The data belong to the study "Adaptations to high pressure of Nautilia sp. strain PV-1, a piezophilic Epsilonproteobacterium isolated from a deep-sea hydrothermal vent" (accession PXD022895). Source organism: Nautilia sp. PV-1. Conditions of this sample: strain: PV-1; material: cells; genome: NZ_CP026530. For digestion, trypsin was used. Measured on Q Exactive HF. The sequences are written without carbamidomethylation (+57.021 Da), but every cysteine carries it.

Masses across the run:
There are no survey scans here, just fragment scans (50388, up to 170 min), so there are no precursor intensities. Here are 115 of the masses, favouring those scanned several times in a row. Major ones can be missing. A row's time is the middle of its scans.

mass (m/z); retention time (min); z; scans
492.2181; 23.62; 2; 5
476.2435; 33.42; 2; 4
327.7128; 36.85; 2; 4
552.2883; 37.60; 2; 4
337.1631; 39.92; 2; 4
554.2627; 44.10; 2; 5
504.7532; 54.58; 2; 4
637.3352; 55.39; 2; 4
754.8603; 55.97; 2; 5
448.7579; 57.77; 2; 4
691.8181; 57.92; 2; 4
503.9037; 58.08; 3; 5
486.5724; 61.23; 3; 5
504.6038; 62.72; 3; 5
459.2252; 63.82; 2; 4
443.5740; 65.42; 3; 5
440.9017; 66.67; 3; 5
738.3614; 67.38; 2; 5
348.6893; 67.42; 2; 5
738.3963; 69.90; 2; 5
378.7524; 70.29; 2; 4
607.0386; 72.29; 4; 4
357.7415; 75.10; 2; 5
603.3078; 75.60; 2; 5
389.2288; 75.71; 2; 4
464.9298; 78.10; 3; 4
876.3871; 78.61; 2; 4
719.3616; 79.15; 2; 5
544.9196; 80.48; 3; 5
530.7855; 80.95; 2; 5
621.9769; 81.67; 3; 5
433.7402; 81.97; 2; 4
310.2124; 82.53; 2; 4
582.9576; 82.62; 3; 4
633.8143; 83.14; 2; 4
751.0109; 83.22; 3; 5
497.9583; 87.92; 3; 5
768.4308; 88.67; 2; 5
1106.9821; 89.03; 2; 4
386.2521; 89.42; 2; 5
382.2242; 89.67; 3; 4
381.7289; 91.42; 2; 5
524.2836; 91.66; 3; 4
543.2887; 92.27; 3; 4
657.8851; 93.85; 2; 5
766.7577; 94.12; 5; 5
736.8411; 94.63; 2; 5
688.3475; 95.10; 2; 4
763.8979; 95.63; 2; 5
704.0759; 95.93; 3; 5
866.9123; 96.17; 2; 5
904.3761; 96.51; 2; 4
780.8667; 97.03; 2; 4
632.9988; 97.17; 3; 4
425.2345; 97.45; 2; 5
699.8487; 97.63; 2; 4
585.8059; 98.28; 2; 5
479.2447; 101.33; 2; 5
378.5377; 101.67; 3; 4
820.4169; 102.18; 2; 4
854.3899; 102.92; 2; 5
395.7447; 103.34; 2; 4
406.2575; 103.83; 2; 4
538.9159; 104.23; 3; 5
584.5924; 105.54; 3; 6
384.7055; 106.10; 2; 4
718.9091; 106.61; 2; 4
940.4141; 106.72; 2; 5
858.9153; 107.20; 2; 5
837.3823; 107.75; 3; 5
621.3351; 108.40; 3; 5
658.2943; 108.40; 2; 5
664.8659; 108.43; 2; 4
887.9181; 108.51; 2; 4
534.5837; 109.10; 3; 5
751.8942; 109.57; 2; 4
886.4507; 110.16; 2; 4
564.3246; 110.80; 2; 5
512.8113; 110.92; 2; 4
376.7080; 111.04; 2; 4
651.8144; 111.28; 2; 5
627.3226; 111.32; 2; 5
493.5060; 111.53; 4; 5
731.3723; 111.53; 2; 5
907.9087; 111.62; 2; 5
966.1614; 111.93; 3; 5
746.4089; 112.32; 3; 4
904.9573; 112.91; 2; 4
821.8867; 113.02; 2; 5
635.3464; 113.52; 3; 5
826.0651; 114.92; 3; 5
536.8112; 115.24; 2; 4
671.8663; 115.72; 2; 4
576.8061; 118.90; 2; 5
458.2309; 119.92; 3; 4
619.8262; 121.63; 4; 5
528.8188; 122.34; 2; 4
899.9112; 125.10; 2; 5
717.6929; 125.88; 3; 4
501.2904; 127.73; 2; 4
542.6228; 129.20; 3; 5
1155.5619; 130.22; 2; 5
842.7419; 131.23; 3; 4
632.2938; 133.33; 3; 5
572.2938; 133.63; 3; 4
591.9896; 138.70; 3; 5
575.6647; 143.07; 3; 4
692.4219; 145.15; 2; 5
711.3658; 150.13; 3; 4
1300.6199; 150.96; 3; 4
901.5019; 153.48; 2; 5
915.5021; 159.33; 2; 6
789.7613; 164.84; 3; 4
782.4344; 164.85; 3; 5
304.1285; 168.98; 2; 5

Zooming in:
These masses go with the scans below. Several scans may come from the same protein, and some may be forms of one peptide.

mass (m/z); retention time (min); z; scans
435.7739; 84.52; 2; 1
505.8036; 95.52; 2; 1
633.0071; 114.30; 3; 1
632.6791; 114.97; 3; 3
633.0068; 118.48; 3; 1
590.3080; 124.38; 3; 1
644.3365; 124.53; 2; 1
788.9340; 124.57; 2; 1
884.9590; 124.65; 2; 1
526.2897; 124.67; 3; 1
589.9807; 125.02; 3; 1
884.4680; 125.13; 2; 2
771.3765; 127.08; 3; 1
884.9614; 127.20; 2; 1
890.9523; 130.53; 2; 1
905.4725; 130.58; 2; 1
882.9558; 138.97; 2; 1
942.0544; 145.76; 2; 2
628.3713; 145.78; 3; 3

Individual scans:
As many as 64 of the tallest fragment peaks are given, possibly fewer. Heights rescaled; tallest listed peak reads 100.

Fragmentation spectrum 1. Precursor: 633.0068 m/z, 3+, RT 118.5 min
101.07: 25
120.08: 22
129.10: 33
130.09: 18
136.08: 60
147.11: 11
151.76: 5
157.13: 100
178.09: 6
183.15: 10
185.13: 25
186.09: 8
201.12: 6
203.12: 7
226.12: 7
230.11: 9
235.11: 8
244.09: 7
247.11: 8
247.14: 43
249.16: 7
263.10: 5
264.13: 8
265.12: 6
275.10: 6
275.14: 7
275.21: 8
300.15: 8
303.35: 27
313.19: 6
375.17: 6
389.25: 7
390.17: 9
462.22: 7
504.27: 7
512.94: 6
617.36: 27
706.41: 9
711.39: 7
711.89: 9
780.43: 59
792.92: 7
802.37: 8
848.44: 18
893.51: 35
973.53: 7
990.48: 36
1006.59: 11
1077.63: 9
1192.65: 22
Possible identities:
- AIQYTQDALIYLN[Deamidated]NKK | 0.90
- AIQYTQDALIYLNN[Deamidated]KK | 0.10
Ion assignments, taking the likeliest candidate:
m/z 147.11: y1
m/z 275.21: y2
m/z 389.25: y3
m/z 504.27: y4
m/z 617.36: y5
m/z 780.43: y6
m/z 893.51: y7
m/z 1006.59: y8
m/z 1077.63: y9
m/z 1192.65: y10
m/z 711.39: y12++
m/z 792.92: y13++
m/z 185.13: b2
m/z 313.19: b3
m/z 129.10: y1-H2O
m/z 130.09: y1-NH3
m/z 848.44: y14-NH3++
m/z 802.37: b7-H2O
m/z 157.13: a2
m/z 230.11: int. TQ
m/z 244.09: int. QD
m/z 247.11: int. YT-H2O
m/z 265.12: int. YT
m/z 300.15: int. DAL
m/z 101.07: immonium Q
m/z 136.08: immonium Y
m/z 711.89: y12++ iso1

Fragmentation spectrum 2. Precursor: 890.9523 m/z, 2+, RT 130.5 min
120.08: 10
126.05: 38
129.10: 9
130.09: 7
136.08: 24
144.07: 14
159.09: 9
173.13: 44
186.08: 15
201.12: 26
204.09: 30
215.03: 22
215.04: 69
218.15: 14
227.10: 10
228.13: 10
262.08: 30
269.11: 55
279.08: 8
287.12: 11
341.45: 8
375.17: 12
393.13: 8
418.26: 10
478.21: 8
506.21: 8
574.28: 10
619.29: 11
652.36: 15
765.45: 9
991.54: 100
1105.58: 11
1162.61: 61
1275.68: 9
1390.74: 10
Possible identities:
- IMM[Oxidation]NLGNPELSFSLAK | 0.75
- IM[Oxidation]MNLGNPELSFSLAK | 0.20
Ion assignments, taking the likeliest candidate:
m/z 218.15: y2
m/z 418.26: y4
m/z 652.36: y6
m/z 765.45: y7
m/z 991.54: y9
m/z 1105.58: y10
m/z 1162.61: y11
m/z 1275.68: y12
m/z 506.21: b4
m/z 619.29: b5
m/z 129.10: y1-H2O
m/z 130.09: y1-NH3
m/z 201.12: y2-NH3
m/z 478.21: a4
m/z 375.17: int. M[Oxidation]NL
m/z 393.13: int. MM[Oxidation]N
m/z 120.08: immonium F

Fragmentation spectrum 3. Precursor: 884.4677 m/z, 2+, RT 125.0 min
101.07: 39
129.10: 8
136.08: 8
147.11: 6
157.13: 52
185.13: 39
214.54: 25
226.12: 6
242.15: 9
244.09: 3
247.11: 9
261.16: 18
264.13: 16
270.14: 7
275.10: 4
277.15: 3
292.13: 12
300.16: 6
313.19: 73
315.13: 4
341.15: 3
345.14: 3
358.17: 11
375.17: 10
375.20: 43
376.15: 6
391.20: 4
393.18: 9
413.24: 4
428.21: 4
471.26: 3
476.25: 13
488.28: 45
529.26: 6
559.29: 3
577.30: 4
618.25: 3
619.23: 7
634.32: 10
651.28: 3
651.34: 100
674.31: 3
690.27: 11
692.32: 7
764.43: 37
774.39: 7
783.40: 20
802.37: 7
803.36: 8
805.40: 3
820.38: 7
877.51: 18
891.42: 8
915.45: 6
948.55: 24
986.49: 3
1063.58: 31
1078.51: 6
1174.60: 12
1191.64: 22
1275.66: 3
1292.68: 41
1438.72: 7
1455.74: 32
Relative to scan 1, the neutral mass is about 129.08 Da lighter. Recurring here: scan 1's b2, b3 and y1. Shifted by that mass: that scan's y4 to 375.20 (y3 here), y5 to 488.28 (y4 here), y6 to 651.34 (y5 here), y7 to 764.43 (y6 here), y8 to 877.51 (y7 here).
Possible identities:
- AIQYTQDALIYLNNK | 0.99
Ion assignments:
m/z 147.11: y1
m/z 261.16: y2
m/z 375.20: y3
m/z 488.28: y4
m/z 651.34: y5
m/z 764.43: y6
m/z 877.51: y7
m/z 948.55: y8
m/z 1063.58: y9
m/z 1191.64: y10
m/z 1292.68: y11
m/z 1455.74: y12
m/z 185.13: b2
m/z 313.19: b3
m/z 476.25: b4
m/z 577.30: b5
m/z 820.38: b7
m/z 891.42: b8
m/z 129.10: y1-H2O
m/z 358.17: y3-NH3
m/z 471.26: y4-NH3
m/z 634.32: y5-NH3
m/z 1174.60: y10-NH3
m/z 1275.66: y11-NH3
m/z 1438.72: y12-NH3
m/z 783.40: y13-H2O++
m/z 559.29: b5-H2O
m/z 802.37: b7-H2O
m/z 803.36: b7-NH3
m/z 986.49: b9-H2O
m/z 157.13: a2
m/z 242.15: int. IQ
m/z 244.09: int. QD
m/z 264.13: int. QY-CO
m/z 277.15: int. IY
m/z 292.13: int. QY
m/z 300.16: int. DAL
m/z 315.13: int. QDA
m/z 345.14: int. TQD
m/z 375.17: int. QYT-H2O
m/z 391.20: int. YLN
m/z 393.18: int. QYT
m/z 413.24: int. DALI
m/z 428.21: int. QDAL
m/z 101.07: immonium Q
m/z 136.08: immonium Y

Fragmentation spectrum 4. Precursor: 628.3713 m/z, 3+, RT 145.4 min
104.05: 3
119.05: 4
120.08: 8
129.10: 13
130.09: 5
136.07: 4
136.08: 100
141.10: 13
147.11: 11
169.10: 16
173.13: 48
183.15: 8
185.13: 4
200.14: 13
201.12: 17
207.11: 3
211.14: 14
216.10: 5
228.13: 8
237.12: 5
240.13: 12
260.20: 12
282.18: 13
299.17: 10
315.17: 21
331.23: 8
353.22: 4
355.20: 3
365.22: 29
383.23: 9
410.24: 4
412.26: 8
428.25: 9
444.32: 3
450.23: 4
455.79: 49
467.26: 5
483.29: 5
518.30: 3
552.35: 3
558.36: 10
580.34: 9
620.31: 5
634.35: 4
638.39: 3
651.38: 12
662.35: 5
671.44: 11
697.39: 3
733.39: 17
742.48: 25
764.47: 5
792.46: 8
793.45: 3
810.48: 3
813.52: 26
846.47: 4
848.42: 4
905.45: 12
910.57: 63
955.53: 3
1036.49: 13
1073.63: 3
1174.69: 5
Possible identities:
- TVNLPLATYPAALNLAIK | 0.99
Ion assignments:
m/z 147.11: y1
m/z 260.20: y2
m/z 331.23: y3
m/z 444.32: y4
m/z 558.36: y5
m/z 671.44: y6
m/z 742.48: y7
m/z 813.52: y8
m/z 910.57: y9
m/z 455.79: y9++
m/z 1073.63: y10
m/z 1174.69: y11
m/z 201.12: b2
m/z 315.17: b3
m/z 428.25: b4
m/z 638.39: b6
m/z 810.48: b8
m/z 129.10: y1-H2O
m/z 130.09: y1-NH3
m/z 410.24: b4-H2O
m/z 792.46: b8-H2O
m/z 793.45: b8-NH3
m/z 955.53: b9-H2O
m/z 173.13: a2
m/z 141.10: int. PA-CO
m/z 169.10: int. PA
m/z 183.15: int. LP-CO
m/z 185.13: int. LA
m/z 200.14: int. NL-CO
m/z 211.14: int. LP
m/z 228.13: int. NL
m/z 240.13: int. PAA
m/z 282.18: int. PLA
m/z 299.17: int. ALN
m/z 353.22: int. PAAL
m/z 383.23: int. PLAT
m/z 412.26: int. ALNL
m/z 467.26: int. PAALN
m/z 580.34: int. PAALNL
m/z 136.08: immonium Y

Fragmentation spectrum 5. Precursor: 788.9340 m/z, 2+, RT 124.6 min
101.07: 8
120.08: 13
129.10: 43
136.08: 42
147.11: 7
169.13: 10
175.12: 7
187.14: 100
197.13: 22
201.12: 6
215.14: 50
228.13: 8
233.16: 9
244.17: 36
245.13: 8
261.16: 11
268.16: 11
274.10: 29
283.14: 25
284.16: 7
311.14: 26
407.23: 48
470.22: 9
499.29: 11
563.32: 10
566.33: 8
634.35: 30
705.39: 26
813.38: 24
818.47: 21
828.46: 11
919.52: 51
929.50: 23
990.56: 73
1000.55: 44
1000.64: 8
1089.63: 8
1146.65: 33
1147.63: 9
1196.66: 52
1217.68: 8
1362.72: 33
Possible identities:
- TLSEGVATLAAGVYPK | 0.99
Ion assignments:
m/z 147.11: y1
m/z 244.17: y2
m/z 407.23: y3
m/z 563.32: y5
m/z 634.35: y6
m/z 705.39: y7
m/z 818.47: y8
m/z 919.52: y9
m/z 990.56: y10
m/z 1089.63: y11
m/z 1146.65: y12
m/z 1362.72: y14
m/z 215.14: b2
m/z 129.10: y1-H2O
m/z 197.13: b2-H2O
m/z 284.16: b3-H2O
m/z 470.22: b5-H2O
m/z 187.14: a2
m/z 201.12: int. LS
m/z 228.13: int. GVA
m/z 274.10: int. SEG
m/z 136.08: immonium Y

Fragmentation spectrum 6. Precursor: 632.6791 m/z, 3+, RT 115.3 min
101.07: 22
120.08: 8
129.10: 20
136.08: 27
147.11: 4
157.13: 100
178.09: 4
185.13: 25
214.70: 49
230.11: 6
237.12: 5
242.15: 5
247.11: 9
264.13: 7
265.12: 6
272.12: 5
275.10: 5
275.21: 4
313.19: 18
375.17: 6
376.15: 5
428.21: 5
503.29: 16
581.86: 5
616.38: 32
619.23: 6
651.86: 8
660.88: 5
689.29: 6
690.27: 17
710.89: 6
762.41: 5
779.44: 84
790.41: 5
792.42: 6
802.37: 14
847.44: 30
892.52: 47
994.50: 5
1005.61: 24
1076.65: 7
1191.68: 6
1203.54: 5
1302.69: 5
Compared with scan 1, this peptide measures about 0.98 Da lighter. Recurring here: scan 1's b2, b3, y1 and y2. Moved by the same mass: scan 1's y4 to 503.29, y5 to 616.38, y6 to 779.44, y7 to 892.52, y8 to 1005.61.
Possible identities:
- AIQYTQDALIYLNNKK | 0.99
Ion assignments:
m/z 147.11: y1
m/z 275.21: y2
m/z 503.29: y4
m/z 616.38: y5
m/z 779.44: y6
m/z 892.52: y7
m/z 1005.61: y8
m/z 1076.65: y9
m/z 1191.68: y10
m/z 710.89: y12++
m/z 792.42: y13++
m/z 185.13: b2
m/z 313.19: b3
m/z 129.10: y1-H2O
m/z 762.41: y6-NH3
m/z 1302.69: y11-NH3
m/z 651.86: y11-NH3++
m/z 847.44: y14-H2O++
m/z 802.37: b7-H2O
m/z 157.13: a2
m/z 230.11: int. TQ
m/z 237.12: int. YT-CO
m/z 242.15: int. IQ
m/z 247.11: int. YT-H2O
m/z 265.12: int. YT
m/z 428.21: int. QDAL
m/z 101.07: immonium Q
m/z 136.08: immonium Y

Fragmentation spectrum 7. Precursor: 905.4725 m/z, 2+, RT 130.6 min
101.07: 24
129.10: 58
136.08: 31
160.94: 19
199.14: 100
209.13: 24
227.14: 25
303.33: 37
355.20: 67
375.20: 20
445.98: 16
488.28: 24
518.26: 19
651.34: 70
Possible identities:
- [Acetyl]-AIQYTQDALIYLNNK | 0.40
Ion assignments:
m/z 375.20: y3
m/z 488.28: y4
m/z 651.34: y5
m/z 227.14: b2
m/z 355.20: b3
m/z 518.26: b4
m/z 129.10: y1-H2O
m/z 209.13: b2-H2O
m/z 199.14: a2
m/z 101.07: immonium Q
m/z 136.08: immonium Y

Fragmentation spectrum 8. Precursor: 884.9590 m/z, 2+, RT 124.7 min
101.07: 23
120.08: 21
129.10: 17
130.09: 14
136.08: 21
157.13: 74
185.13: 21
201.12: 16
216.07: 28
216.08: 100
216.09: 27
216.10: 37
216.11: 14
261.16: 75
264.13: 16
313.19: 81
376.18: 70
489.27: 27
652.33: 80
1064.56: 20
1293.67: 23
Relative to scan 3, the neutral mass is about 0.98 Da heavier. The peaks in common include scan 3's b2, b3 and y2. Shifted by that mass: scan 3's y3 to 376.18, y4 to 489.27, y5 to 652.33, y9 to 1064.56, y11 to 1293.67.
Possible identities:
- AIQYTQDALIYLN[Deamidated]NK | 0.95
Ion assignments:
m/z 261.16: y2
m/z 376.18: y3
m/z 489.27: y4
m/z 652.33: y5
m/z 1064.56: y9
m/z 1293.67: y11
m/z 185.13: b2
m/z 313.19: b3
m/z 129.10: y1-H2O
m/z 130.09: y1-NH3
m/z 157.13: a2
m/z 101.07: immonium Q
m/z 136.08: immonium Y

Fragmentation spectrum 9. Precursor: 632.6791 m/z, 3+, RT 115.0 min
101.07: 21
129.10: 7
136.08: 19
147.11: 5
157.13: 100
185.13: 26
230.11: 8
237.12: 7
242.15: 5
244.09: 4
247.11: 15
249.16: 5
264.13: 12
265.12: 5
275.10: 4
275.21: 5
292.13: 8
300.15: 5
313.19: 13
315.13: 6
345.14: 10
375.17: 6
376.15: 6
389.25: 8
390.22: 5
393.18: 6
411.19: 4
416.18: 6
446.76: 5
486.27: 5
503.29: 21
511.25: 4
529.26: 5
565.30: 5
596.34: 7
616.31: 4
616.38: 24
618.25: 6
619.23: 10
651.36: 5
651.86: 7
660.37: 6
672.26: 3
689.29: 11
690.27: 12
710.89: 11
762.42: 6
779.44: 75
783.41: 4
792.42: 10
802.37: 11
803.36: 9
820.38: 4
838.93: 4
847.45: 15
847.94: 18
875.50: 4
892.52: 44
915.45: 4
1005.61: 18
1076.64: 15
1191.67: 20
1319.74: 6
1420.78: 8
Same precursor as scan 6 and at about the same time. Recurring here: scan 6's y5, y6, y7, y8, y9, y10, y12++ and y13++.
Possible identities:
- AIQYTQDALIYLNNKK | 0.99
Ion assignments:
m/z 147.11: y1
m/z 275.21: y2
m/z 389.25: y3
m/z 503.29: y4
m/z 616.38: y5
m/z 779.44: y6
m/z 390.22: y6++
m/z 892.52: y7
m/z 446.76: y7++
m/z 1005.61: y8
m/z 1076.64: y9
m/z 1191.67: y10
m/z 596.34: y10++
m/z 1319.74: y11
m/z 660.37: y11++
m/z 1420.78: y12
m/z 710.89: y12++
m/z 792.42: y13++
m/z 185.13: b2
m/z 313.19: b3
m/z 820.38: b7
m/z 129.10: y1-H2O
m/z 486.27: y4-NH3
m/z 762.42: y6-NH3
m/z 875.50: y7-NH3
m/z 651.36: y11-H2O++
m/z 651.86: y11-NH3++
m/z 783.41: y13-H2O++
m/z 847.45: y14-H2O++
m/z 847.94: y14-NH3++
m/z 802.37: b7-H2O
m/z 803.36: b7-NH3
m/z 157.13: a2
m/z 230.11: int. TQ
m/z 237.12: int. YT-CO
m/z 242.15: int. IQ
m/z 244.09: int. QD
m/z 247.11: int. YT-H2O
m/z 264.13: int. QY-CO
m/z 265.12: int. YT
m/z 292.13: int. QY
m/z 300.15: int. DAL
m/z 315.13: int. QDA
m/z 345.14: int. TQD
m/z 375.17: int. QYT-H2O
m/z 393.18: int. QYT
m/z 416.18: int. TQDA
m/z 101.07: immonium Q
m/z 136.08: immonium Y

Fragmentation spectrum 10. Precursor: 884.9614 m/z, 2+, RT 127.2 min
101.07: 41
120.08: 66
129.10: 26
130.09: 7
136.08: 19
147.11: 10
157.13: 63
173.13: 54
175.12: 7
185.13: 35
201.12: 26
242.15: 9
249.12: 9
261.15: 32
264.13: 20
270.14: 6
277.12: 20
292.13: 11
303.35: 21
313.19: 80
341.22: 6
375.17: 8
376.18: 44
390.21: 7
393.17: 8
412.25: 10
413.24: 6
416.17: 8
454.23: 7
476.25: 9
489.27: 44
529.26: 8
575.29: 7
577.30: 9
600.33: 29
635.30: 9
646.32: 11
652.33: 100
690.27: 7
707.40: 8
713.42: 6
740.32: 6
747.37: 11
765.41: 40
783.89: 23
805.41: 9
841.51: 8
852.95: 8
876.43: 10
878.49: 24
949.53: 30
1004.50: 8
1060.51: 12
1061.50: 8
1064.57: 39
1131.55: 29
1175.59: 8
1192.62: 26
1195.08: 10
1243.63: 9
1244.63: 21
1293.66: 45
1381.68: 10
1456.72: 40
The same precursor as scan 8, but 3 min later. Recurring here: that scan's b2, b3, y2, y3, y4, y5, y9 and y11.
Possible identities:
- AIQYTQDALIYLN[Deamidated]NK | 0.95
Ion assignments:
m/z 147.11: y1
m/z 261.15: y2
m/z 376.18: y3
m/z 489.27: y4
m/z 652.33: y5
m/z 765.41: y6
m/z 878.49: y7
m/z 949.53: y8
m/z 1064.57: y9
m/z 1192.62: y10
m/z 1293.66: y11
m/z 1456.72: y12
m/z 185.13: b2
m/z 313.19: b3
m/z 476.25: b4
m/z 577.30: b5
m/z 1004.50: b9
m/z 129.10: y1-H2O
m/z 130.09: y1-NH3
m/z 635.30: y5-NH3
m/z 1175.59: y10-NH3
m/z 783.89: y13-H2O++
m/z 157.13: a2
m/z 876.43: p-NH3++
m/z 242.15: int. IQ
m/z 264.13: int. QY-CO
m/z 292.13: int. QY
m/z 375.17: int. QYT-H2O
m/z 393.17: int. QYT
m/z 413.24: int. DALI
m/z 416.17: int. TQDA
m/z 101.07: immonium Q
m/z 136.08: immonium Y

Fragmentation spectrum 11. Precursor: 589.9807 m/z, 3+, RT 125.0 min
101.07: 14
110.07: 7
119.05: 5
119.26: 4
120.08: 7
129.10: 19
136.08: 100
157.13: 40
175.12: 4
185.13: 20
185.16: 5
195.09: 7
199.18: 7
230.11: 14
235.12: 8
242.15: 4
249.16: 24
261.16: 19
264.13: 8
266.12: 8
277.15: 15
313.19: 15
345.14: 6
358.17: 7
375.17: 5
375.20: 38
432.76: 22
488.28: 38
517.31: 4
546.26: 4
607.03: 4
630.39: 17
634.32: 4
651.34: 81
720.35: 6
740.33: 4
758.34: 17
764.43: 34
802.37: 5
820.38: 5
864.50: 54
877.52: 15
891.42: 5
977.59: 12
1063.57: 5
Same neutral mass as scan 3, in a different charge state and at about the same time. Shared peaks include that scan's b8, y2, y3, y4, y5, y6, y7 and y9.
Possible identities:
- AIQYTQDALIYLNNK | 0.99
Ion assignments:
m/z 261.16: y2
m/z 375.20: y3
m/z 488.28: y4
m/z 651.34: y5
m/z 764.43: y6
m/z 877.52: y7
m/z 1063.57: y9
m/z 185.13: b2
m/z 313.19: b3
m/z 820.38: b7
m/z 891.42: b8
m/z 129.10: y1-H2O
m/z 358.17: y3-NH3
m/z 634.32: y5-NH3
m/z 802.37: b7-H2O
m/z 157.13: a2
m/z 230.11: int. TQ
m/z 242.15: int. IQ
m/z 249.16: int. IY-CO
m/z 277.15: int. IY
m/z 345.14: int. TQD
m/z 101.07: immonium Q
m/z 136.08: immonium Y

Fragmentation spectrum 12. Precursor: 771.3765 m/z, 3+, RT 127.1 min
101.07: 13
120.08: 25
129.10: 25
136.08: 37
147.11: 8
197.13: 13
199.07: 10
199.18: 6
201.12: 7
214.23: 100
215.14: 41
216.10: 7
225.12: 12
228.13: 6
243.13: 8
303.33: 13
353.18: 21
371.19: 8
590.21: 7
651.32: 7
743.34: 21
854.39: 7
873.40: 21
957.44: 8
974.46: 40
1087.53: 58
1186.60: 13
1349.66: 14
Possible identities:
- ELQSEFDIYVITSDTHGSAAK selected as M+1 | 0.90
Ion assignments:
m/z 147.11: y1
m/z 873.40: y9
m/z 974.46: y10
m/z 1087.53: y11
m/z 1186.60: y12
m/z 1349.66: y13
m/z 243.13: b2
m/z 371.19: b3
m/z 129.10: y1-H2O
m/z 201.12: y2-NH3
m/z 225.12: b2-H2O
m/z 353.18: b3-H2O
m/z 215.14: a2
m/z 216.10: int. QS
m/z 101.07: immonium Q
m/z 120.08: immonium F
m/z 136.08: immonium Y

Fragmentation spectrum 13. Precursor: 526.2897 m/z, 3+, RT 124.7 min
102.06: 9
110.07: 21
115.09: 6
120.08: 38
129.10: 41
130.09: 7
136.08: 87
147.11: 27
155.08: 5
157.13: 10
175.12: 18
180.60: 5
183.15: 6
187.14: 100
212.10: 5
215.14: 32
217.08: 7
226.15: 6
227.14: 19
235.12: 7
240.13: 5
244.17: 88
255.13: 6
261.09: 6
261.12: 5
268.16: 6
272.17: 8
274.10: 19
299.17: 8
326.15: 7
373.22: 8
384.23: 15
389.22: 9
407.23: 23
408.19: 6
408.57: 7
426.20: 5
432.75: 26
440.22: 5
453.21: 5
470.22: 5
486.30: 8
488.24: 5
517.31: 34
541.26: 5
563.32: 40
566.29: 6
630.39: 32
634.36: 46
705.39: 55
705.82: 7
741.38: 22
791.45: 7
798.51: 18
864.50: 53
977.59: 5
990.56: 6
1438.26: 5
The same neutral mass as scan 5, at another charge and at about the same time. Shared peaks include scan 5's b2, y1, y2, y3, y5, y6, y7 and y10.
Possible identities:
- TLSEGVATLAAGVYPK | 0.99
Ion assignments:
m/z 147.11: y1
m/z 244.17: y2
m/z 407.23: y3
m/z 563.32: y5
m/z 634.36: y6
m/z 705.39: y7
m/z 990.56: y10
m/z 215.14: b2
m/z 488.24: b5
m/z 129.10: y1-H2O
m/z 130.09: y1-NH3
m/z 226.15: y2-H2O
m/z 227.14: y2-NH3
m/z 389.22: y3-H2O
m/z 470.22: b5-H2O
m/z 741.38: b8-H2O
m/z 187.14: a2
m/z 217.08: int. SE
m/z 261.12: int. YP
m/z 274.10: int. SEG
m/z 299.17: int. AAGV
m/z 102.06: immonium E
m/z 136.08: immonium Y

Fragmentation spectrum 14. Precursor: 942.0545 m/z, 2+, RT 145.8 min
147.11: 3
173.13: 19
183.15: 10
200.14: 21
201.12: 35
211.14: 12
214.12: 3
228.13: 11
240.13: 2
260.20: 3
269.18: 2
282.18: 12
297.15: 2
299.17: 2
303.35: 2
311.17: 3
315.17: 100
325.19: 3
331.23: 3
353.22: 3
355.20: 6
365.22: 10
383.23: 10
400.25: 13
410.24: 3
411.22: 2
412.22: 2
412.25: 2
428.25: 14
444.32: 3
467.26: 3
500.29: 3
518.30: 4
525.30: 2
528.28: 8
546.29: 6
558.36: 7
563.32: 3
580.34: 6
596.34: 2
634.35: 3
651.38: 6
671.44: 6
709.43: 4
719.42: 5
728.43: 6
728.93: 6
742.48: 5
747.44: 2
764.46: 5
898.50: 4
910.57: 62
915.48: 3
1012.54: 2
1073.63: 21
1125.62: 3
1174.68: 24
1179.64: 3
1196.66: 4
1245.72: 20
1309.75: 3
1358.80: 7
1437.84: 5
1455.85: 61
Same neutral mass as scan 4, at another charge and at about the same time. The peaks in common include that scan's y3, y4, y5, y6, y7, y9, y10 and y11.
Possible identities:
- TVNLPLATYPAALNLAIK | 0.99
Ion assignments:
m/z 147.11: y1
m/z 260.20: y2
m/z 331.23: y3
m/z 444.32: y4
m/z 558.36: y5
m/z 671.44: y6
m/z 742.48: y7
m/z 910.57: y9
m/z 1073.63: y10
m/z 1174.68: y11
m/z 1245.72: y12
m/z 1358.80: y13
m/z 1455.85: y14
m/z 728.43: y14++
m/z 201.12: b2
m/z 315.17: b3
m/z 428.25: b4
m/z 525.30: b5
m/z 709.43: b7
m/z 1437.84: y14-H2O
m/z 719.42: y14-H2O++
m/z 297.15: b3-H2O
m/z 410.24: b4-H2O
m/z 411.22: b4-NH3
m/z 173.13: a2
m/z 400.25: a4
m/z 183.15: int. LP-CO
m/z 200.14: int. NL-CO
m/z 211.14: int. LP
m/z 214.12: int. VN
m/z 228.13: int. NL
m/z 240.13: int. PAA
m/z 282.18: int. PLA
m/z 299.17: int. ALN
m/z 325.19: int. NLP
m/z 353.22: int. PAAL
m/z 383.23: int. PLAT
m/z 412.25: int. ALNL
m/z 467.26: int. PAALN
m/z 546.29: int. PLATY
m/z 580.34: int. PAALNL
m/z 728.93: y14++ iso1

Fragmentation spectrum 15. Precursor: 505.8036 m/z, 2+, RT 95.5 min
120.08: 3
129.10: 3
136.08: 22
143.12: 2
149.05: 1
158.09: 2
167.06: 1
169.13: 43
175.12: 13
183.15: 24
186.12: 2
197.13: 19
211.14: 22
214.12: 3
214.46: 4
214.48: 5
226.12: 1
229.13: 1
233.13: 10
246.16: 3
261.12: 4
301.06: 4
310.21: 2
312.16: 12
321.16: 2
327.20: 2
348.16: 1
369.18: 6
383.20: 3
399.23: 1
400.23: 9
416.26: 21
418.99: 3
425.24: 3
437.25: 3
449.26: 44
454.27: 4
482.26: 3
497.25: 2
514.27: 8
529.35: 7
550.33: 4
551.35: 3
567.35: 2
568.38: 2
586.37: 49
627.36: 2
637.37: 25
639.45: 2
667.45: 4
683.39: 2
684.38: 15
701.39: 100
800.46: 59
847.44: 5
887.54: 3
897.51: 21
Possible identities:
- LPVDGIGLAR | 0.99
Ion assignments:
m/z 175.12: y1
m/z 246.16: y2
m/z 416.26: y4
m/z 529.35: y5
m/z 586.37: y6
m/z 701.39: y7
m/z 800.46: y8
m/z 897.51: y9
m/z 449.26: y9++
m/z 211.14: b2
m/z 310.21: b3
m/z 425.24: b4
m/z 482.26: b5
m/z 158.09: y1-NH3
m/z 229.13: y2-NH3
m/z 399.23: y4-NH3
m/z 683.39: y7-H2O
m/z 183.15: a2
m/z 454.27: a5
m/z 169.13: int. PV-CO
m/z 197.13: int. PV
m/z 312.16: int. PVD
m/z 369.18: int. PVDG

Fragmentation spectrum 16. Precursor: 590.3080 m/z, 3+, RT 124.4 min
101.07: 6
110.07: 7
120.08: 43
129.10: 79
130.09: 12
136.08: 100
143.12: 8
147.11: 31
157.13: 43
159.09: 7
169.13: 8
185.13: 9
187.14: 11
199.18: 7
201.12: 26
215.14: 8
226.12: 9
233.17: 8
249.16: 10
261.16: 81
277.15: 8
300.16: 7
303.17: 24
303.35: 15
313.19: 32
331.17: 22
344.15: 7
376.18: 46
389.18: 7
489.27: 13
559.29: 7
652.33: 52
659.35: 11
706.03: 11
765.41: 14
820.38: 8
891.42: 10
Same neutral mass as scan 8, in a different charge state and at about the same time. The peaks in common include that scan's b2, b3, y2, y3, y4 and y5.
Possible identities:
- AIQYTQDALIYLN[Deamidated]NK | 0.95
- AIQYTQDALIYLNN[Deamidated]K | 0.05
Ion assignments, taking the likeliest candidate:
m/z 147.11: y1
m/z 261.16: y2
m/z 376.18: y3
m/z 489.27: y4
m/z 652.33: y5
m/z 765.41: y6
m/z 185.13: b2
m/z 313.19: b3
m/z 820.38: b7
m/z 891.42: b8
m/z 129.10: y1-H2O
m/z 130.09: y1-NH3
m/z 559.29: b5-H2O
m/z 157.13: a2
m/z 249.16: int. IY-CO
m/z 277.15: int. IY
m/z 300.16: int. DAL
m/z 101.07: immonium Q
m/z 136.08: immonium Y

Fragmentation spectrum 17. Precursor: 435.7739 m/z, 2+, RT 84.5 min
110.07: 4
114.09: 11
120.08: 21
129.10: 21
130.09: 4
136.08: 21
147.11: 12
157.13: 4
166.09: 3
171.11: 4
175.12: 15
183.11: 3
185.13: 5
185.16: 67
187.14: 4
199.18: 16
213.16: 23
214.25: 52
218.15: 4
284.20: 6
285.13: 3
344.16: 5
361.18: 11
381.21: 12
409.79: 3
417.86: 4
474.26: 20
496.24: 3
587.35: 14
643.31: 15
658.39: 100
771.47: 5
Possible identities:
- VIALIGER | 0.99
Ion assignments:
m/z 175.12: y1
m/z 361.18: y3
m/z 474.26: y4
m/z 587.35: y5
m/z 658.39: y6
m/z 771.47: y7
m/z 213.16: b2
m/z 284.20: b3
m/z 344.16: y3-NH3
m/z 185.16: a2
m/z 157.13: int. IA-CO
m/z 171.11: int. IG
m/z 185.13: int. IA

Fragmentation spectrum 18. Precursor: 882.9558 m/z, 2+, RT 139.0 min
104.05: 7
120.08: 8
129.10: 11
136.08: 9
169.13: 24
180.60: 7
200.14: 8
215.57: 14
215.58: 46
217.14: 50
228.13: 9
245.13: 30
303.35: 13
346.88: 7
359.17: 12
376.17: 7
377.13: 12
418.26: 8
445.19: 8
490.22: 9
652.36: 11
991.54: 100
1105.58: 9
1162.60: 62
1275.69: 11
Possible identities:
- IMMNLGNPELSFSLAK | 0.99
Ion assignments:
m/z 418.26: y4
m/z 652.36: y6
m/z 991.54: y9
m/z 1105.58: y10
m/z 1162.60: y11
m/z 1275.69: y12
m/z 245.13: b2
m/z 376.17: b3
m/z 490.22: b4
m/z 129.10: y1-H2O
m/z 200.14: y2-H2O
m/z 217.14: a2
m/z 228.13: int. NL
m/z 359.17: int. MNL
m/z 377.13: int. MMN
m/z 104.05: immonium M
m/z 120.08: immonium F

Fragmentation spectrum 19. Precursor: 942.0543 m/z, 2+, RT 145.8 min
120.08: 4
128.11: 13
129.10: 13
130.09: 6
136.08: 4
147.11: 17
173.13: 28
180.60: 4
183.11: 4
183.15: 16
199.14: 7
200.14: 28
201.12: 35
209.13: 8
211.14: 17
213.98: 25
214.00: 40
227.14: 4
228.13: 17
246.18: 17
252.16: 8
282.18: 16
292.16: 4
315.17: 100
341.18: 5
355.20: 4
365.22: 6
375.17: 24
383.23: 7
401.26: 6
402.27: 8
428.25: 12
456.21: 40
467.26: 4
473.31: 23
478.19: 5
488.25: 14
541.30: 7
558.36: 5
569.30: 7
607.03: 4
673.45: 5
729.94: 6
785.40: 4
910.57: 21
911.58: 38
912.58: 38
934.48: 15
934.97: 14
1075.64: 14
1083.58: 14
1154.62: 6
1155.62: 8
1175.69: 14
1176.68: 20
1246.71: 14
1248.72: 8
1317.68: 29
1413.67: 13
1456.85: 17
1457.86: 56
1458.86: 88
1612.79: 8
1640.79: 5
The same precursor as scan 14 and at about the same time. Recurring here: that scan's b2, b3, b4, y1, y5 and y9.
Possible identities:
- TVNLPLATYPAALNLAIK | 0.90
Ion assignments:
m/z 147.11: y1
m/z 558.36: y5
m/z 910.57: y9
m/z 201.12: b2
m/z 315.17: b3
m/z 428.25: b4
m/z 129.10: y1-H2O
m/z 130.09: y1-NH3
m/z 183.11: b2-H2O
m/z 173.13: a2
m/z 282.18: int. PLA
m/z 383.23: int. PLAT
m/z 467.26: int. PAALN
m/z 136.08: immonium Y

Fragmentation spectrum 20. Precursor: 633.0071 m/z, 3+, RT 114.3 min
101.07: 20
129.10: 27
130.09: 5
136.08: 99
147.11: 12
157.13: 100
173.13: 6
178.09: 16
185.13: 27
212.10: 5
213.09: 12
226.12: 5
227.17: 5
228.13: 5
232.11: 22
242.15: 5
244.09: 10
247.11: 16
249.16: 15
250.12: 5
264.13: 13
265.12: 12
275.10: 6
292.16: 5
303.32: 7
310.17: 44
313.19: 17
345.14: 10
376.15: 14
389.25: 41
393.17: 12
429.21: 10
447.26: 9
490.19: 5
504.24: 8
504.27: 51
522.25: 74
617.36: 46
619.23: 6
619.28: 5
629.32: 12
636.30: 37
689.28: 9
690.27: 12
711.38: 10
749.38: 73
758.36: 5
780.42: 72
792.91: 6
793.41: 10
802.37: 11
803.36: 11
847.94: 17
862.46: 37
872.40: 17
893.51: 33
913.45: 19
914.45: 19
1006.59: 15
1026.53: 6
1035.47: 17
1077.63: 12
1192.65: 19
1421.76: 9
The same precursor as scan 1, but 4 min earlier. The peaks in common include that scan's y5, y6, y7, y8, y9, y10, y12++ and y13++.
Possible identities:
- AIQYTQDALIYLN[Deamidated]NKK | 0.95
Ion assignments:
m/z 147.11: y1
m/z 389.25: y3
m/z 504.27: y4
m/z 617.36: y5
m/z 780.42: y6
m/z 893.51: y7
m/z 447.26: y7++
m/z 1006.59: y8
m/z 1077.63: y9
m/z 1192.65: y10
m/z 1421.76: y12
m/z 711.38: y12++
m/z 792.91: y13++
m/z 185.13: b2
m/z 313.19: b3
m/z 129.10: y1-H2O
m/z 130.09: y1-NH3
m/z 847.94: y14-H2O++
m/z 802.37: b7-H2O
m/z 803.36: b7-NH3
m/z 157.13: a2
m/z 227.17: int. LI
m/z 242.15: int. IQ
m/z 244.09: int. QD
m/z 247.11: int. YT-H2O
m/z 265.12: int. YT
m/z 345.14: int. TQD
m/z 393.17: int. QYT
m/z 101.07: immonium Q
m/z 136.08: immonium Y
m/z 793.41: y13++ iso1

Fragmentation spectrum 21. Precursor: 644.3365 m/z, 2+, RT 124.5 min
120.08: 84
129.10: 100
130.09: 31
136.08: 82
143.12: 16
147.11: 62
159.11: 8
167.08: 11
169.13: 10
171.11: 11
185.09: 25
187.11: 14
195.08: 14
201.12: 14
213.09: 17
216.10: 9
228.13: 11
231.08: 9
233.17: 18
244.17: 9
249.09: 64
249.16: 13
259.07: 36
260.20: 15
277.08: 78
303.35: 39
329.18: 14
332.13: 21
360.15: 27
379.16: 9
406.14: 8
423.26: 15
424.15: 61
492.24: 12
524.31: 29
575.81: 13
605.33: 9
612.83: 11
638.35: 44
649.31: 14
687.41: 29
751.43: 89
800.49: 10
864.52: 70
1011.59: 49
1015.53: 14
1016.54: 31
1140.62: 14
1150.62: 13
Possible identities:
- M[Oxidation]EFIINTYIK | 0.99
Ion assignments:
m/z 147.11: y1
m/z 260.20: y2
m/z 423.26: y3
m/z 524.31: y4
m/z 638.35: y5
m/z 751.43: y6
m/z 864.52: y7
m/z 1011.59: y8
m/z 1140.62: y9
m/z 277.08: b2
m/z 424.15: b3
m/z 129.10: y1-H2O
m/z 130.09: y1-NH3
m/z 213.09: b2-CH4SO
m/z 259.07: b2-H2O
m/z 360.15: b3-CH4SO
m/z 406.14: b3-H2O
m/z 249.09: a2
m/z 216.10: int. NT
m/z 228.13: int. IN
m/z 329.18: int. INT
m/z 379.16: int. NTY
m/z 492.24: int. INTY
m/z 120.08: immonium F
m/z 136.08: immonium Y

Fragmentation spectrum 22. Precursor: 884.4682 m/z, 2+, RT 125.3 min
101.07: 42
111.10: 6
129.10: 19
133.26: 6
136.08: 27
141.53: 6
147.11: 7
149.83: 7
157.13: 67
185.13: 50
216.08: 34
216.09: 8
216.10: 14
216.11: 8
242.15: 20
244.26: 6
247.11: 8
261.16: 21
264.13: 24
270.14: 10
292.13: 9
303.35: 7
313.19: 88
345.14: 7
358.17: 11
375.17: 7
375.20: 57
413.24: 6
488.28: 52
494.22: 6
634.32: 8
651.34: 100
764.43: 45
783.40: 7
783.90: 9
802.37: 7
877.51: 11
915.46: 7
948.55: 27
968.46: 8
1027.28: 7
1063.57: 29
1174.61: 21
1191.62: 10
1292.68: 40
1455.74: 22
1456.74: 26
Same precursor as scan 3 and at about the same time. Shared peaks include scan 3's y5, y6, y7, y8, y9, y10, y11 and y12.
Possible identities:
- AIQYTQDALIYLNNK | 0.99
Ion assignments:
m/z 147.11: y1
m/z 261.16: y2
m/z 375.20: y3
m/z 488.28: y4
m/z 651.34: y5
m/z 764.43: y6
m/z 877.51: y7
m/z 948.55: y8
m/z 1063.57: y9
m/z 1191.62: y10
m/z 1292.68: y11
m/z 1455.74: y12
m/z 185.13: b2
m/z 313.19: b3
m/z 129.10: y1-H2O
m/z 358.17: y3-NH3
m/z 634.32: y5-NH3
m/z 1174.61: y10-NH3
m/z 783.40: y13-H2O++
m/z 783.90: y13-NH3++
m/z 802.37: b7-H2O
m/z 157.13: a2
m/z 242.15: int. IQ
m/z 264.13: int. QY-CO
m/z 292.13: int. QY
m/z 345.14: int. TQD
m/z 413.24: int. DALI
m/z 101.07: immonium Q
m/z 136.08: immonium Y
m/z 1456.74: y12 iso1

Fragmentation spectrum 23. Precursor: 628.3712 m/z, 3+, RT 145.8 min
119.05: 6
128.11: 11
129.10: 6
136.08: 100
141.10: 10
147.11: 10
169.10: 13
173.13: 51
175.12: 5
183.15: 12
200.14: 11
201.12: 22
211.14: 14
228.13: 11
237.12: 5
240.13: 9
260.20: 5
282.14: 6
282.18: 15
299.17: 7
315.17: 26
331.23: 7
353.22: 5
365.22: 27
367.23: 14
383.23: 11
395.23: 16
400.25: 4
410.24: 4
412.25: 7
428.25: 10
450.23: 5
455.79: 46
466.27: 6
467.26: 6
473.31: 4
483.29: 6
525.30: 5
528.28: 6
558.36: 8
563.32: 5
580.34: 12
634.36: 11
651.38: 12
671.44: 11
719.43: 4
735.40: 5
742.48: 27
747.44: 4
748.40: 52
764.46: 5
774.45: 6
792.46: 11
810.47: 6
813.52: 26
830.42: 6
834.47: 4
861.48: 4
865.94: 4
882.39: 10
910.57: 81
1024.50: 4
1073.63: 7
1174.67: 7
Same precursor as scan 4 and at about the same time. Shared peaks include that scan's y5, y6, y7, y8, y9, y9++, y10 and y11.
Possible identities:
- TVNLPLATYPAALNLAIK | 0.99
Ion assignments:
m/z 147.11: y1
m/z 260.20: y2
m/z 331.23: y3
m/z 558.36: y5
m/z 671.44: y6
m/z 742.48: y7
m/z 813.52: y8
m/z 910.57: y9
m/z 455.79: y9++
m/z 1073.63: y10
m/z 1174.67: y11
m/z 201.12: b2
m/z 315.17: b3
m/z 428.25: b4
m/z 525.30: b5
m/z 810.47: b8
m/z 129.10: y1-H2O
m/z 719.43: y14-H2O++
m/z 410.24: b4-H2O
m/z 792.46: b8-H2O
m/z 173.13: a2
m/z 400.25: a4
m/z 141.10: int. PA-CO
m/z 169.10: int. PA
m/z 183.15: int. LP-CO
m/z 200.14: int. NL-CO
m/z 211.14: int. LP
m/z 228.13: int. NL
m/z 240.13: int. PAA
m/z 282.18: int. PLA
m/z 299.17: int. ALN
m/z 353.22: int. PAAL
m/z 383.23: int. PLAT
m/z 412.25: int. ALNL
m/z 467.26: int. PAALN
m/z 580.34: int. PAALNL
m/z 136.08: immonium Y

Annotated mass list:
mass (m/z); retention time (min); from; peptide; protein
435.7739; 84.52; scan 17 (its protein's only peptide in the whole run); VIALIGER; Flagellum-specific ATP synthase (B9L6X6) (rests on one peptide)
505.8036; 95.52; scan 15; LPVDGIGLAR; ppsA
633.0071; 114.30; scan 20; AIQYTQDALIYLN[Deamidated]NKK; YfdX protein (B9L5S7)
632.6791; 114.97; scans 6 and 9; AIQYTQDALIYLNNKK; YfdX protein (B9L5S7)
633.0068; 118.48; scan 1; AIQYTQDALIYLN[Deamidated]NKK (site uncertain); YfdX protein (B9L5S7)
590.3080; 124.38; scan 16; AIQYTQDALIYLN[Deamidated]NK (site uncertain); YfdX protein (B9L5S7)
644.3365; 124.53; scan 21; M[Oxidation]EFIINTYIK; ppsA
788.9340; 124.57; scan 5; TLSEGVATLAAGVYPK; ppsA
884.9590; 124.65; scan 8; AIQYTQDALIYLN[Deamidated]NK; YfdX protein (B9L5S7)
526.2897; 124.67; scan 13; TLSEGVATLAAGVYPK; ppsA
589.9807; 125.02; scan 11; AIQYTQDALIYLNNK; YfdX protein (B9L5S7)
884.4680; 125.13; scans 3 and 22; AIQYTQDALIYLNNK; YfdX protein (B9L5S7)
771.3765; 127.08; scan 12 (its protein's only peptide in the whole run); ELQSEFDIYVITSDTHGSAAK selected as M+1; HAD fAmily hydrolase (B9L5Z3) (rests on one peptide)
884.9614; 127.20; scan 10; AIQYTQDALIYLN[Deamidated]NK; YfdX protein (B9L5S7)
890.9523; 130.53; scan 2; IMM[Oxidation]NLGNPELSFSLAK (site uncertain); ppsA
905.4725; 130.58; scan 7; [Acetyl]-AIQYTQDALIYLNNK (only a guess); YfdX protein (B9L5S7), if the peptide is right
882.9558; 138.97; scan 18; IMMNLGNPELSFSLAK; ppsA
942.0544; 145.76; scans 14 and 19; TVNLPLATYPAALNLAIK; YfdX protein (B9L5S7)
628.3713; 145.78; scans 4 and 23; TVNLPLATYPAALNLAIK; YfdX protein (B9L5S7)

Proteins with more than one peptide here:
- Scans 1, 3, 4, 6, 8, 9, 10, 11, 14, 16, 19, 20, 22 and 23: 3 peptides of YfdX protein (NAMH_1322, B9L5S7, Nautilia profundicola). These scans cover residues 52-67 and 147-164 of its 288 residues. Scan 7 may belong here too.
- Scans 2, 5, 13, 15, 18 and 21: 4 peptides of Phosphoenolpyruvate synthase (ppsA, B9L961, Nautilia profundicola). These scans cover residues 493-528 and 566-581 of its 797 residues.